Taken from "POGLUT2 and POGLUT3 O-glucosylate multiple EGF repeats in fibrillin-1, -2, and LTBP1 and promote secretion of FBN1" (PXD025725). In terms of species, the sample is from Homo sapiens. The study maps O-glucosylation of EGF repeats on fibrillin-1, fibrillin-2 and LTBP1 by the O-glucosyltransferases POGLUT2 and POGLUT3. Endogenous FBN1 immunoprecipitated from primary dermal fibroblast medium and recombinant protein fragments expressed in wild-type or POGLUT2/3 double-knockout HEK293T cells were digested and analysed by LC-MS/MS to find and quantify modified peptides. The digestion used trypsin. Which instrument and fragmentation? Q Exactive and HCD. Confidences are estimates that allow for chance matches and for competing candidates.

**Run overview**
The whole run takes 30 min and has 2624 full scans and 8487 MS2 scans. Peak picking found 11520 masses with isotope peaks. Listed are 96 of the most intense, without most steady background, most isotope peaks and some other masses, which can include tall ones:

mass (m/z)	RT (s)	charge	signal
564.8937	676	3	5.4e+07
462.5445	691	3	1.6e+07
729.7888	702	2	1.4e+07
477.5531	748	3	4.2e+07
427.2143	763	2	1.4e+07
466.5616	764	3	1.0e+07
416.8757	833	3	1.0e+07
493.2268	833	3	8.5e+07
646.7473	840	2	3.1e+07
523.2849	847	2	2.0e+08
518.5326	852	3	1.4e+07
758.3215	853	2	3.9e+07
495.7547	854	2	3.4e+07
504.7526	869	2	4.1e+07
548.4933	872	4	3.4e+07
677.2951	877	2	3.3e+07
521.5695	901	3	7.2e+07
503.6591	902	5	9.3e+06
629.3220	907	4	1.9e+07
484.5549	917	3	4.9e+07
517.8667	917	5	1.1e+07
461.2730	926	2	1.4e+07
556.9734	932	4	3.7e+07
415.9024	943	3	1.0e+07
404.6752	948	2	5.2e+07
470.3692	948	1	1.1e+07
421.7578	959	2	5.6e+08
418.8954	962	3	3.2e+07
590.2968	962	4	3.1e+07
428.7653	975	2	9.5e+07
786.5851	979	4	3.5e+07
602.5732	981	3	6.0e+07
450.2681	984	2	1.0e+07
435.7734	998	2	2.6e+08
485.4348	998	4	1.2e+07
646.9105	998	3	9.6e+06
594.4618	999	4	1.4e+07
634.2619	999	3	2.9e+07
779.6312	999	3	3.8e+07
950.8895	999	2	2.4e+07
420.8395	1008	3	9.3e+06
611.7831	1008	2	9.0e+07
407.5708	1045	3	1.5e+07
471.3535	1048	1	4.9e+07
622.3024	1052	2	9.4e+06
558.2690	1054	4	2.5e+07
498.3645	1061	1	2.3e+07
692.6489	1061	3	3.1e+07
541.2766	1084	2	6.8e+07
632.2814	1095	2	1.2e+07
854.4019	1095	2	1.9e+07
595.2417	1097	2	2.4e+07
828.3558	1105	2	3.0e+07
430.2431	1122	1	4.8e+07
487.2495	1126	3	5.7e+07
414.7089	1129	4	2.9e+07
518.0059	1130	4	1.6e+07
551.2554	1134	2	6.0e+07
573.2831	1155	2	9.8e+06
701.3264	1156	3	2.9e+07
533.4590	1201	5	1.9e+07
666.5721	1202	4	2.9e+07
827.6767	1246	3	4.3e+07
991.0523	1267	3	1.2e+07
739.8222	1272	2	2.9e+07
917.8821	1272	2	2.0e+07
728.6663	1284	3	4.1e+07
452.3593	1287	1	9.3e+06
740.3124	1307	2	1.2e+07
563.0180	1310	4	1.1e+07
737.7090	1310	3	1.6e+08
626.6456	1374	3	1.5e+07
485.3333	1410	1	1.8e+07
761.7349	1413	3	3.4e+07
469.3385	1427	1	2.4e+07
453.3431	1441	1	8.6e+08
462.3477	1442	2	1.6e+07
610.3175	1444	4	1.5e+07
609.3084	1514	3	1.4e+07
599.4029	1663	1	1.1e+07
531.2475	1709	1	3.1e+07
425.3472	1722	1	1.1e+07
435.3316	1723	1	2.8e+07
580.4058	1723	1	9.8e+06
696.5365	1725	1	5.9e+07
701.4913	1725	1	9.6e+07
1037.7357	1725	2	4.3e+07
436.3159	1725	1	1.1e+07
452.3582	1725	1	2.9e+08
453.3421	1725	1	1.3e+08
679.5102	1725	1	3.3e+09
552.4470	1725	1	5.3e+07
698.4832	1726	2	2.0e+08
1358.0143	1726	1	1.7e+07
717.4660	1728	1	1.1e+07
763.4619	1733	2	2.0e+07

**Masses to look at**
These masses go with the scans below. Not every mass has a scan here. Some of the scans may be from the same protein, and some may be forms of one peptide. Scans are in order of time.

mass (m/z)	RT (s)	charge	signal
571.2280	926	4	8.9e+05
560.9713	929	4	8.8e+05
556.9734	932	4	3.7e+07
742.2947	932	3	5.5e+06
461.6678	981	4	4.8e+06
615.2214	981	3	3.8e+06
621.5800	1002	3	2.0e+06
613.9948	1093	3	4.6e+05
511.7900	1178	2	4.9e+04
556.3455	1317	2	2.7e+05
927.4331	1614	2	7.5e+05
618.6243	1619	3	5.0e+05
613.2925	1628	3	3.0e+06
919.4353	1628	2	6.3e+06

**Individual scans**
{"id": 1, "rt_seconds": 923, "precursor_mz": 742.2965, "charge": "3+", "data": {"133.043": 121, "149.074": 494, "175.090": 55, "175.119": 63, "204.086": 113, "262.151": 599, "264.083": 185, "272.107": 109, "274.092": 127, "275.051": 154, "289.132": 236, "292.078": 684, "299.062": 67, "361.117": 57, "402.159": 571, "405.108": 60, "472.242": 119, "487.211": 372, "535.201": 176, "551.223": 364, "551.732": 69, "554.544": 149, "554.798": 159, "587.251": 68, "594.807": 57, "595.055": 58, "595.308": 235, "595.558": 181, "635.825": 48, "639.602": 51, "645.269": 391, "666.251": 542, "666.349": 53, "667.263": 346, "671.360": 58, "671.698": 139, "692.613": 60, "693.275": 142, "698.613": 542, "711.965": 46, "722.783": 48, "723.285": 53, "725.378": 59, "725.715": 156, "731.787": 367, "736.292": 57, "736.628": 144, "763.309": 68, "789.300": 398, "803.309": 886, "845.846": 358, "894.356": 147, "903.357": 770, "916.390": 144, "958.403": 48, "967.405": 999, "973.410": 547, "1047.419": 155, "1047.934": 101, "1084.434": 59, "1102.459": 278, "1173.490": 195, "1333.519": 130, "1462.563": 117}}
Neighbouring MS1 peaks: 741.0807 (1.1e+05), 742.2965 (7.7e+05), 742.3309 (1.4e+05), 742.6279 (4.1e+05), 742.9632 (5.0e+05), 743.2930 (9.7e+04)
Peptide matches:
#1 MC[Carbamidomethyl]KDLDEC[Carbamidomethyl]AEGLHDC[Carbamidomethyl]ESR (0.99)
From: Fibrillin-2 (FBN2, P35556)
Fragment annotation:
C(cam) immonium	133.043
y1	175.119
y2	262.151
a2	264.083
int C[Carbamidomethyl]K	289.132
b2	292.078
int EC[Carbamidomethyl]A	361.117
y6++	402.159
int DEC[Carbamidomethyl]	405.108
int KDLD	472.242
y8++	487.211
b4	535.201
y4	551.223
y9++	551.732
y10++	587.251
y16+++	645.269
y5	666.251
y11++	667.263
y17+++	698.613
y12-H2O++	722.783
y12-H2O++ isotope	723.285
y12++	731.787
precursor-H2O+++	736.292
precursor-H2O+++ isotope	736.628
b6	763.309
y13++	789.300
y6	803.309
y14++	845.846
y15-H2O++	894.356
y15++	903.357
y7	916.390
y16-H2O++	958.403
y16++	967.405
y8	973.410
y17++	1047.419
y9	1102.459
y10	1173.490
y11	1333.519
y12	1462.563

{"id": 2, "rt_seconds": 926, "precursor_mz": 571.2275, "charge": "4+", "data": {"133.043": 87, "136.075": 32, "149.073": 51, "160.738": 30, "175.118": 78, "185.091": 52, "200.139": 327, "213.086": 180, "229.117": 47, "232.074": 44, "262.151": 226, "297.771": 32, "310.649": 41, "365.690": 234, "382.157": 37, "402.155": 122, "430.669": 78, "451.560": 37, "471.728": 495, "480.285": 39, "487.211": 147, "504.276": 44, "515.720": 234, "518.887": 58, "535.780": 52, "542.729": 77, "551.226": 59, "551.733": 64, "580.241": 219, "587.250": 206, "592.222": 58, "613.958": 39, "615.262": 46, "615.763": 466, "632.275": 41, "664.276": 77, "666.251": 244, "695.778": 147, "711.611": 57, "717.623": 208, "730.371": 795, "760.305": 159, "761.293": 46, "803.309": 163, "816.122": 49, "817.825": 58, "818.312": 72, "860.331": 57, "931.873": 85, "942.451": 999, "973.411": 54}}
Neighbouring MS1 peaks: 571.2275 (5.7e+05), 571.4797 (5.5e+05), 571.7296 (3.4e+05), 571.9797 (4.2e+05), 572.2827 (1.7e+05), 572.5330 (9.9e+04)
Relative to scan 1, this peptide measures about 57.01 Da heavier. Shared peaks include scan 1's y1, y2, y4 and y5. Moved by the same mass, divided by the ion's charge: scan 1's y6 to 860.331, y6++ to 430.669, y7 to 973.411, y8++ to 515.720, y9++ to 580.241.
Peptide matches:
#1 MC[Carbamidomethyl]KDLDEC[Carbamidomethyl]AEGLH[Carbamidomethyl]DC[Carbamidomethyl]ESR (0.70)
#2 MC[Carbamidomethyl]KDLDEC[Carbamidomethyl]AE[Carbamidomethyl]GLHDC[Carbamidomethyl]ESR (0.10)
#3 something else (0.20)
From: Fibrillin-2 (FBN2, P35556), if the peptide is right
Fragment annotation (best match):
C(cam) immonium	133.043
y1	175.118
y2	262.151
b6++	382.157
b3-H2O	402.155
y6++	430.669
y7++	487.211
y8++	515.720
y4	551.226
y9++	580.241
y10++	615.763
y16+++	664.276
y5	666.251
y11++	695.778
y17+++	717.623
y12++	760.305
y13++	817.825
y6	860.331
y15++	931.873
y7	973.411

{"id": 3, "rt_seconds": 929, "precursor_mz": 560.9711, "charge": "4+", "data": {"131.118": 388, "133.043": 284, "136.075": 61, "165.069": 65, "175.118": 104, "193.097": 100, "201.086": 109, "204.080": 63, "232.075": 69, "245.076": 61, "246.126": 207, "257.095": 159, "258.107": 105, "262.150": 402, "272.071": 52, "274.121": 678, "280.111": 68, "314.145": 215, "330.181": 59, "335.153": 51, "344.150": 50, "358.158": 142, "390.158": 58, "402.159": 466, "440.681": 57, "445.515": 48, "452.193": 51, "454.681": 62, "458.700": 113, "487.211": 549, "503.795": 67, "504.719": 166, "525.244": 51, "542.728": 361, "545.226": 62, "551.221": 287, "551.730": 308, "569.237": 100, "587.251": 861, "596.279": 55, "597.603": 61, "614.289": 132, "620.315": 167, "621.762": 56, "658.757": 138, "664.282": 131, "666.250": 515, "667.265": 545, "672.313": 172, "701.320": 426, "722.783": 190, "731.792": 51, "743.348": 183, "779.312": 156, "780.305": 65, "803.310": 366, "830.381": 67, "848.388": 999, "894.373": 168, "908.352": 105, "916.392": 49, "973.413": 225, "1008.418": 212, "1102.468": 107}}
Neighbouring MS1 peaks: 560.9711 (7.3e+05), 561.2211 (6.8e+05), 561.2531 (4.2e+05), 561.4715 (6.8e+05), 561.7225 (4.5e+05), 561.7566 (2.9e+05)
Relative to scan 1, the neutral mass is about 15.99 Da heavier. Recurring here: that scan's y7, y8, y8++, y9, y9++, y10++, y11++ and y12++. Moved by the same mass: scan 1's b6 to 779.312.
Peptide matches:
#1 M[Oxidation]C[Carbamidomethyl]KDLDEC[Carbamidomethyl]AEGLHDC[Carbamidomethyl]ESR (0.99)
From: Fibrillin-2 (FBN2, P35556)
Fragment annotation:
C(cam) immonium	133.043
y1	175.118
int AE	201.086
int C[Carbamidomethyl]A-CO	204.080
int C[Carbamidomethyl]A	232.075
int DE	245.076
int AEG	258.107
y2	262.150
int LDE	358.158
b6++	390.158
y6++	402.159
b7++	454.681
y7++	458.700
y8++	487.211
y9-H2O++	542.728
y4	551.221
y9++	551.730
y10++	587.251
y11-NH3++	658.757
b5	664.282
y5	666.250
y11++	667.265
y12-H2O++	722.783
y12++	731.792
b6	779.312
y13-H2O++	780.305
y6	803.310
b7	908.352
y7	916.392
y8	973.413
y9	1102.468

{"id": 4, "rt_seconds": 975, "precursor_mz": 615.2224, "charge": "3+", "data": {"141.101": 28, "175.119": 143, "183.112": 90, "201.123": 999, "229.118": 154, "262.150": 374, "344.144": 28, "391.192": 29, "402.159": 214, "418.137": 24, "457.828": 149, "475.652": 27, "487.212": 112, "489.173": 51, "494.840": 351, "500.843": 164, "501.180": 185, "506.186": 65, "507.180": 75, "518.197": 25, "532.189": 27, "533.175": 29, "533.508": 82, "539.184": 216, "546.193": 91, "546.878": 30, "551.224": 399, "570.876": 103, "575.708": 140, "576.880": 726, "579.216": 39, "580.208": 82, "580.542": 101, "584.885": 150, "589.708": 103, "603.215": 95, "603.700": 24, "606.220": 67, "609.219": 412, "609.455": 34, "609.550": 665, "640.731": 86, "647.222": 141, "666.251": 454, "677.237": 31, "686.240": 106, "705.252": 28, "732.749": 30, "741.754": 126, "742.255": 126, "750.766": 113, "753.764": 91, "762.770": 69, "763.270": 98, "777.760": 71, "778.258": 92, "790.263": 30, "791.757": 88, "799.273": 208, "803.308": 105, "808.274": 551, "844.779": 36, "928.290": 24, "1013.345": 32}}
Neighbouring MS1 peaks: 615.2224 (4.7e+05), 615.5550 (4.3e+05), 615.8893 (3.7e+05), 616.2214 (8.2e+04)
Against scan 1, the neutral mass is about 381.22 Da lighter. Recurring here: scan 1's y1, y2, y4, y5, y6, y6++ and y8++.
Peptide matches:
#1 DLDEC[Carbamidomethyl]AEGLHDC[Carbamidomethyl]ESR and a calcium ion in place of two protons (+37.947 Da), position not fixed by the fragments (0.90)
From: Fibrillin-2 (FBN2, P35556)
Fragment annotation:
y1	175.119
a2	201.123
b2	229.118
y2	262.150
b3	344.144
y3	391.192
y6++	402.159
y8++	487.212
y12+++	500.843
y12+++ isotope	501.180
y13+++	539.184
y4	551.224
y14+++	576.880
b10++	589.708
y10++	606.220
precursor-H2O+++	609.219
precursor-NH3+++	609.550
b11++	647.222
y5	666.251
y11-H2O++	677.237
y11++	686.240
y12-H2O++	741.754
y12-NH3++	742.255
y12++	750.766
b13++	791.757
y13-H2O++	799.273
y6	803.308
y13++	808.274

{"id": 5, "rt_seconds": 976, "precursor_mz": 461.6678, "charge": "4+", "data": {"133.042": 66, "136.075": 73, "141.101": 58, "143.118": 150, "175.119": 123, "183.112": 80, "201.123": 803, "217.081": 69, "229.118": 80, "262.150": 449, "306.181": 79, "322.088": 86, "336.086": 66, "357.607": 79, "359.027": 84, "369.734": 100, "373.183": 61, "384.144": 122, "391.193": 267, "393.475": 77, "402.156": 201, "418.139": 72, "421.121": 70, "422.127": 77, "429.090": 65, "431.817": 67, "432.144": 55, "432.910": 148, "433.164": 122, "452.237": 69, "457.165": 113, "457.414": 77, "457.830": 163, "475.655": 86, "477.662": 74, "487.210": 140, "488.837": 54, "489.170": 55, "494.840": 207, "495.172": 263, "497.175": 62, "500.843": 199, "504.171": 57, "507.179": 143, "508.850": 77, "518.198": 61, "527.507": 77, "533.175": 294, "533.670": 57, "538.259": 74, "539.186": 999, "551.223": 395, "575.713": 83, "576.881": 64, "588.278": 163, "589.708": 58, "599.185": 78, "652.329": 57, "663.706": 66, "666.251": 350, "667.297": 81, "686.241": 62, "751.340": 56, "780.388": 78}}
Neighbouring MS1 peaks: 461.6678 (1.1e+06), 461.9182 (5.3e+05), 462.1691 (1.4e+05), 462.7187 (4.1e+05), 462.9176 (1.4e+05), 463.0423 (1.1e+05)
The same neutral mass as scan 4, at another charge and at about the same time. Recurring here: that scan's y4, y5, y6++, y8++, y11++, y12+++, y13+++ and y14+++.
Peptide matches:
#1 DLDEC[Carbamidomethyl]AEGLHDC[Carbamidomethyl]ESR + a calcium ion in place of two protons (+37.947 Da) (site open) (0.90)
From: Fibrillin-2 (FBN2, P35556)
Fragment annotation:
C(cam) immonium	133.042
y1	175.119
a2	201.123
int ES	217.081
b2	229.118
y2	262.150
y3-H2O	373.183
y3	391.193
y6++	402.156
y14++++	432.910
y14++++ isotope	433.164
precursor-H2O++++	457.165
precursor-NH3++++	457.414
y11+++	457.830
y8++	487.210
y12+++	500.843
y13+++	539.186
y4	551.223
y14+++	576.881
b10++	589.708
y5	666.251
y11++	686.241

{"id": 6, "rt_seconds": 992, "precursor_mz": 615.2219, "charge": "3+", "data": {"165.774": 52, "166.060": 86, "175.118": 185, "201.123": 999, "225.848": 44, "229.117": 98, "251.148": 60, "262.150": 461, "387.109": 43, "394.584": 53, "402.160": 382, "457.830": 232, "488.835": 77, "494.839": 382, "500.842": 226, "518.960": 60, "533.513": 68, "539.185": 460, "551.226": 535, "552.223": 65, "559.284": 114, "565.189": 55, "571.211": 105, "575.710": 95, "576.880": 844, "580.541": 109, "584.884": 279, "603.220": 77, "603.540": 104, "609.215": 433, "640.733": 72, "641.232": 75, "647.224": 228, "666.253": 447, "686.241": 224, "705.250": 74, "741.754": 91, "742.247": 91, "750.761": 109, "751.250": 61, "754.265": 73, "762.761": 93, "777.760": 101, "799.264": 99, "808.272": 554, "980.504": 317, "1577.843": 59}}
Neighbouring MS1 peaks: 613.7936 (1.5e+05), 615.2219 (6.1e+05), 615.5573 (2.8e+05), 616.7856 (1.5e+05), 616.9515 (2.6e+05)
The same precursor as scan 4 and at about the same time. The peaks in common include scan 4's y5, y6++, y11++, y12++, y12+++, y13++, y13+++ and y14+++.
Peptide matches:
#1 DLDEC[Carbamidomethyl]AEGLHDC[Carbamidomethyl]ESR with a calcium ion in place of two protons (+37.947 Da); the site is not settled (0.90)
From: Fibrillin-2 (FBN2, P35556)
Fragment annotation:
y1	175.118
a2	201.123
b2	229.117
int LH	251.148
y2	262.150
y6++	402.160
y12+++	500.842
y13+++	539.185
y4	551.226
y14+++	576.880
precursor-H2O+++	609.215
b11++	647.224
y5	666.253
y11++	686.241
y12-H2O++	741.754
y12-NH3++	742.247
y12++	750.761
y13-H2O++	799.264
y13++	808.272

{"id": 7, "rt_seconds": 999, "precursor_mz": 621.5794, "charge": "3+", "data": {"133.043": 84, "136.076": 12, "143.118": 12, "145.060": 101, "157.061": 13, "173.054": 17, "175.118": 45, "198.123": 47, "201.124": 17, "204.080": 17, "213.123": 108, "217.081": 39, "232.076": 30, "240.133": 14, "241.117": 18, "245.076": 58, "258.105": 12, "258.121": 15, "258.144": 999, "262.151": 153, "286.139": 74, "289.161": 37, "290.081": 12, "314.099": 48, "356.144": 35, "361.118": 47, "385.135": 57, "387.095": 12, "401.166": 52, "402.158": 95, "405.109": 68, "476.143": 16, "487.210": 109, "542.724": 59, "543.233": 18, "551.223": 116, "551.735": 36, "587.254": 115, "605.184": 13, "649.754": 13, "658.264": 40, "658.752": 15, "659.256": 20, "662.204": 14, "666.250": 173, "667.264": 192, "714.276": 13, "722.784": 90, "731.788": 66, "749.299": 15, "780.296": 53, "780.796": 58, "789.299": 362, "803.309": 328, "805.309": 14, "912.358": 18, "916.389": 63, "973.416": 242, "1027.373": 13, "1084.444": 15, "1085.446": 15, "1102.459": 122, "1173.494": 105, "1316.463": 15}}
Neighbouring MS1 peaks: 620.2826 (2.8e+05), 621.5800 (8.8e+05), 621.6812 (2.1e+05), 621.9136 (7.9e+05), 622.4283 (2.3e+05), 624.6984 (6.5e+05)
Against scan 4, this peptide measures about 19.07 Da heavier. Shared peaks include that scan's y1, y2, y4, y5, y6, y6++ and y8++.
Peptide matches:
#1 [Carbamidomethyl]-DLDEC[Carbamidomethyl]AEGLHDC[Carbamidomethyl]ESR (0.80)
#2 D[Carbamidomethyl]LDEC[Carbamidomethyl]AEGLHDC[Carbamidomethyl]ESR (0.05)
From: Fibrillin-2 (FBN2, P35556)
Fragment annotation (best match):
C(cam) immonium	133.043
a1	145.060
b1	173.054
y1	175.118
int C[Carbamidomethyl]A-CO	204.080
int ES	217.081
int C[Carbamidomethyl]A	232.076
int DE	245.076
a2	258.144
y2	262.151
b2	286.139
int EC[Carbamidomethyl]	290.081
int EC[Carbamidomethyl]A	361.118
int DEC[Carbamidomethyl]-H2O	387.095
b3	401.166
y6++	402.158
int DEC[Carbamidomethyl]	405.109
int DEC[Carbamidomethyl]A	476.143
y8++	487.210
y9-H2O++	542.724
y4	551.223
y9++	551.735
y10++	587.254
y11-H2O++	658.264
y11-NH3++	658.752
y11-NH3++ isotope	659.256
y5	666.250
y11++	667.264
y12-H2O++	722.784
y12++	731.788
y13-H2O++	780.296
y13-H2O++ isotope	780.796
y13++	789.299
y6	803.309
y7	916.389
y8	973.416
y9-H2O	1084.444
y9-H2O isotope	1085.446
y9	1102.459
y10	1173.494

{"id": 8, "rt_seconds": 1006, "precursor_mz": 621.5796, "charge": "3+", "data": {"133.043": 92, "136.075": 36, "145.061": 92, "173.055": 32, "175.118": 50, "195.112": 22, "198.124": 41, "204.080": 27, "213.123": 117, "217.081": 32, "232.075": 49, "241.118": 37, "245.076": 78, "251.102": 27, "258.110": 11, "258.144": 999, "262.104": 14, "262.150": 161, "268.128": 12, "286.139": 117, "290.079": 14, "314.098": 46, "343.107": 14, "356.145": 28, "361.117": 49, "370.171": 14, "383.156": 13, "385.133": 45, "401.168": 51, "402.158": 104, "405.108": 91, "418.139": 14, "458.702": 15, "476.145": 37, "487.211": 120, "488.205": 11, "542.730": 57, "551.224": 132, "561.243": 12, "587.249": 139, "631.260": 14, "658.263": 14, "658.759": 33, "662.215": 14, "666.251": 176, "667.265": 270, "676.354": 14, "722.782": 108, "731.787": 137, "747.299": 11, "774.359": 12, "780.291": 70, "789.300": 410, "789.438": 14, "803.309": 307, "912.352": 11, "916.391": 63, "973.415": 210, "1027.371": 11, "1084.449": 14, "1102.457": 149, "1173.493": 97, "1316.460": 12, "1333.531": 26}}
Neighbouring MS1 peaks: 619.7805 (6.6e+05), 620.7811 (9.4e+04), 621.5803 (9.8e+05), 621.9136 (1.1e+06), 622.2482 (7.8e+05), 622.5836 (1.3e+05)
Against scan 4, this peptide measures about 19.07 Da heavier. Shared peaks include that scan's y1, y2, y4, y5, y6, y6++ and y8++.
Peptide matches:
#1 [Carbamidomethyl]-DLDEC[Carbamidomethyl]AEGLHDC[Carbamidomethyl]ESR (0.75)
#2 D[Carbamidomethyl]LDEC[Carbamidomethyl]AEGLHDC[Carbamidomethyl]ESR (0.10)
From: Fibrillin-2 (FBN2, P35556)
Fragment annotation (best match):
C(cam) immonium	133.043
a1	145.061
b1	173.055
y1	175.118
int C[Carbamidomethyl]A-CO	204.080
int ES	217.081
int C[Carbamidomethyl]A	232.075
int DE	245.076
int AEG	258.110
a2	258.144
y2	262.150
b2-H2O	268.128
b2	286.139
int EC[Carbamidomethyl]	290.079
int EC[Carbamidomethyl]A-H2O	343.107
int EC[Carbamidomethyl]A	361.117
b3-H2O	383.156
b3	401.168
y6++	402.158
int DEC[Carbamidomethyl]	405.108
int C[Carbamidomethyl]AEG	418.139
y7++	458.702
int DEC[Carbamidomethyl]A	476.145
y8++	487.211
y9-H2O++	542.730
y4	551.224
y10++	587.249
y11-H2O++	658.263
y5	666.251
y11++	667.265
y12-H2O++	722.782
y12++	731.787
y13-H2O++	780.291
y13++	789.300
y6	803.309
y7	916.391
y8	973.415
y9-H2O	1084.449
y9	1102.457
y10	1173.493
y11	1333.531

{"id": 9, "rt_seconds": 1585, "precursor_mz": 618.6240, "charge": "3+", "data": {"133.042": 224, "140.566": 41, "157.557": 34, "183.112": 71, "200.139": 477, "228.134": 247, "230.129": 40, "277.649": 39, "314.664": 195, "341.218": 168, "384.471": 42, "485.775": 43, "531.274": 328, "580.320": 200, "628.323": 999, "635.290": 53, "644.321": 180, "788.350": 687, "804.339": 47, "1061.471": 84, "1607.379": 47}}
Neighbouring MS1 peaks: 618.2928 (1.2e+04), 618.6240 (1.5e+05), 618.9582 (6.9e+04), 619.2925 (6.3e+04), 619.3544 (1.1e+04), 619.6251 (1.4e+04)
Peptide matches:
#1 NLIGTFM[Oxidation]C[Carbamidomethyl]IC[Carbamidomethyl]PPGMAR (0.90)
From: Fibrillin-2 (FBN2, P35556)
Fragment annotation:
C(cam) immonium	133.042
a2	200.139
b2	228.134
y6++	314.664
b3	341.218
y5	531.274
y6	628.323
y7	788.350
y9	1061.471

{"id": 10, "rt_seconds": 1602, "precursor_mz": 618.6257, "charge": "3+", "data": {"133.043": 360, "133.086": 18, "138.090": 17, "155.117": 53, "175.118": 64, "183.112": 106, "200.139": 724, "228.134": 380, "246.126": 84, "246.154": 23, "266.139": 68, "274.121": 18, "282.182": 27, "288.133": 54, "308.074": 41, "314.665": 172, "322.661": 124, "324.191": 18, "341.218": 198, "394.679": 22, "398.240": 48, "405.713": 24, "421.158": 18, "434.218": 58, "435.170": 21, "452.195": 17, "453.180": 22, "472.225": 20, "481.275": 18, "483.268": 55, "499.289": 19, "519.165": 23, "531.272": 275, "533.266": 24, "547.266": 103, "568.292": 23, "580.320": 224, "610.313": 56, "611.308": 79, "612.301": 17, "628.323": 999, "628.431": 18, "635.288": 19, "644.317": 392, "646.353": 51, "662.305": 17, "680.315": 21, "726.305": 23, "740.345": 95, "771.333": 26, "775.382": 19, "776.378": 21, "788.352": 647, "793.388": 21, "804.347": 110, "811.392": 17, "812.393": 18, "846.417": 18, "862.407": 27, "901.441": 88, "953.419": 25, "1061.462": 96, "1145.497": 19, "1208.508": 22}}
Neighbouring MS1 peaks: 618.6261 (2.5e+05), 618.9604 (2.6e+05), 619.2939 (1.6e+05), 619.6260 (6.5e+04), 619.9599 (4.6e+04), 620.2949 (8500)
The same precursor as scan 9 and at about the same time. The peaks in common include that scan's b2, b3, y5, y6, y6++, y7 and y9.
Peptide matches:
#1 NLIGTFM[Oxidation]C[Carbamidomethyl]IC[Carbamidomethyl]PPGMAR (0.99)
From: Fibrillin-2 (FBN2, P35556)
Fragment annotation:
C(cam) immonium	133.043
y1	175.118
a2	200.139
b2	228.134
int C[Carbamidomethyl]I-CO	246.126
y2	246.154
y5++	266.139
int C[Carbamidomethyl]I	274.121
int M[Oxidation]C[Carbamidomethyl]	308.074
y6++	314.665
b3-NH3	324.191
b3	341.218
y7++	394.679
b4	398.240
int M[Oxidation]C[Carbamidomethyl]I	421.158
y4	434.218
int GTFM[Oxidation]	453.180
b5-H2O	481.275
b5	499.289
y5	531.272
y6	628.323
b6	646.353
y7-NH3	771.333
b7-H2O	775.382
y7	788.352
b7	793.388
y8	901.441
b8	953.419
y9	1061.462
y10	1208.508

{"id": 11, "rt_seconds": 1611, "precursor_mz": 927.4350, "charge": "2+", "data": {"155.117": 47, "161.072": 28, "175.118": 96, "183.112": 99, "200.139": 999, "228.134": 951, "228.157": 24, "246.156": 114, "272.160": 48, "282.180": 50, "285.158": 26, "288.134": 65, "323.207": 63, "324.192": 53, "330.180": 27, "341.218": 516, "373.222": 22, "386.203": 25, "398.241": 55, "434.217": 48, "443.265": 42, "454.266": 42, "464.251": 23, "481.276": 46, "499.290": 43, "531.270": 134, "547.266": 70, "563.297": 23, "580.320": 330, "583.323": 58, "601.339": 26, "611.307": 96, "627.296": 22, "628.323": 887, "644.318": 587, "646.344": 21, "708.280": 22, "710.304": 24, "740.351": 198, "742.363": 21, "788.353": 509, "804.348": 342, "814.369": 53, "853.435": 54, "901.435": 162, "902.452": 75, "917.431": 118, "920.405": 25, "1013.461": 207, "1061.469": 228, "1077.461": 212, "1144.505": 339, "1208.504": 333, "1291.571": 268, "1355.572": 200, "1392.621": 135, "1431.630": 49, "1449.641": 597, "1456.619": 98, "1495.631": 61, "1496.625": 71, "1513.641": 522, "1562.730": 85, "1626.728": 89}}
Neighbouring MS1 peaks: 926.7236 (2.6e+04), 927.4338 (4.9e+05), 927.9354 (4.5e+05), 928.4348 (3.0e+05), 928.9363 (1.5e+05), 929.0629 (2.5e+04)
The same neutral mass as scan 10, in a different charge state and at about the same time. Recurring here: that scan's y2, y4, y5, y6, y7, y8, y9 and y10.
Peptide matches:
#1 NLIGTFM[Oxidation]C[Carbamidomethyl]IC[Carbamidomethyl]PPGMAR (0.98)
From: Fibrillin-2 (FBN2, P35556)
Fragment annotation:
y1	175.118
a2	200.139
b2	228.134
y2	246.156
int IGT	272.160
b3-H2O	323.207
b3-NH3	324.192
b3	341.218
b4	398.241
y4	434.217
b5-H2O	481.276
b5	499.290
y5	531.270
y6	628.323
y7	788.353
y8	901.435
y9	1061.469
y10-CH4SO	1144.505
y10	1208.504
y11-CH4SO	1291.571
y11	1355.572
y12-CH4SO	1392.621
y13-CH4SO	1449.641
y12	1456.619
y13-H2O	1495.631
y13-NH3	1496.625
y13	1513.641
y14-CH4SO	1562.730
y14	1626.728

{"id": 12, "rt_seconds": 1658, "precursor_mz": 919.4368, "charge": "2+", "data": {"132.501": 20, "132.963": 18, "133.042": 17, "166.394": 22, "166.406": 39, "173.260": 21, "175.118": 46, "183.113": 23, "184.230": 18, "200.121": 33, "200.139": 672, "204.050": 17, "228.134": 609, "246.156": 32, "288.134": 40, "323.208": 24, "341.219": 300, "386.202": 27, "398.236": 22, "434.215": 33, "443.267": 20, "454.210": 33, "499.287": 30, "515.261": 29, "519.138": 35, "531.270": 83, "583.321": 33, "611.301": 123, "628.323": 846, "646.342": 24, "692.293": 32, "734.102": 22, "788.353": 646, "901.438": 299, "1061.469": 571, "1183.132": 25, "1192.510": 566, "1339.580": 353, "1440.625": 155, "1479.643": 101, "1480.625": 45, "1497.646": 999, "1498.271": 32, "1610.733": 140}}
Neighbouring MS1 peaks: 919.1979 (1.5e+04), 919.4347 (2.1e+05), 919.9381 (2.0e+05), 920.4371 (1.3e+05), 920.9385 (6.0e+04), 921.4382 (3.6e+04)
Relative to scan 9, the neutral mass is about 15.99 Da lighter. Shared peaks include that scan's b2, b3, y5, y6, y7 and y9.
Peptide matches:
#1 NLIGTFMC[Carbamidomethyl]IC[Carbamidomethyl]PPGMAR (0.99)
From: Fibrillin-2 (FBN2, P35556)
Fragment annotation:
C(cam) immonium	133.042
y1	175.118
a2	200.139
b2	228.134
y2	246.156
b3-H2O	323.208
b3	341.219
b4	398.236
y4	434.215
int PPGMA	454.210
b5	499.287
y5	531.270
y6-NH3	611.301
y6	628.323
y7	788.353
y8	901.438
y9	1061.469
y10	1192.510
y11	1339.580
y12	1440.625
y13-H2O	1479.643
y13-NH3	1480.625
y13	1497.646
y14	1610.733

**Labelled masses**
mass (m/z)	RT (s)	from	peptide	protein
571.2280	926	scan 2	MC[Carbamidomethyl]KDLDEC[Carbamidomethyl]AEGLH[Carbamidomethyl]DC[Carbamidomethyl]ESR (uncertain)	FBN2, if the peptide is right
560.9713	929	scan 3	M[Oxidation]C[Carbamidomethyl]KDLDEC[Carbamidomethyl]AEGLHDC[Carbamidomethyl]ESR	FBN2
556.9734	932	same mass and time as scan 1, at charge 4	MC[Carbamidomethyl]KDLDEC[Carbamidomethyl]AEGLHDC[Carbamidomethyl]ESR	FBN2
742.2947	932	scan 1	MC[Carbamidomethyl]KDLDEC[Carbamidomethyl]AEGLHDC[Carbamidomethyl]ESR	FBN2
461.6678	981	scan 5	DLDEC[Carbamidomethyl]AEGLHDC[Carbamidomethyl]ESR plus a calcium ion in place of two protons (+37.947 Da), site not determined	FBN2
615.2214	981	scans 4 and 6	DLDEC[Carbamidomethyl]AEGLHDC[Carbamidomethyl]ESR, carrying a calcium ion in place of two protons (+37.947 Da) at an undetermined site	FBN2
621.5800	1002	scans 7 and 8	[Carbamidomethyl]-DLDEC[Carbamidomethyl]AEGLHDC[Carbamidomethyl]ESR (site uncertain)	FBN2
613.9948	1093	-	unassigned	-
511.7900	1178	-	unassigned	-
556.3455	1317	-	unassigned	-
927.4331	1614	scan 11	NLIGTFM[Oxidation]C[Carbamidomethyl]IC[Carbamidomethyl]PPGMAR	FBN2
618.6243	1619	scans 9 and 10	NLIGTFM[Oxidation]C[Carbamidomethyl]IC[Carbamidomethyl]PPGMAR	FBN2
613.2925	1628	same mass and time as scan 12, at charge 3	NLIGTFMC[Carbamidomethyl]IC[Carbamidomethyl]PPGMAR	FBN2
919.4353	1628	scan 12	NLIGTFMC[Carbamidomethyl]IC[Carbamidomethyl]PPGMAR	FBN2

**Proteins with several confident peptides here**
- Scans 1, 3, 4, 5, 6, 7, 8, 9, 10, 11 and 12: 3 peptides of Fibrillin-2 (FBN2, P35556). These scans cover residues 2291-2308 and 2314-2329 of its 2912 residues. Scan 2 may belong here too.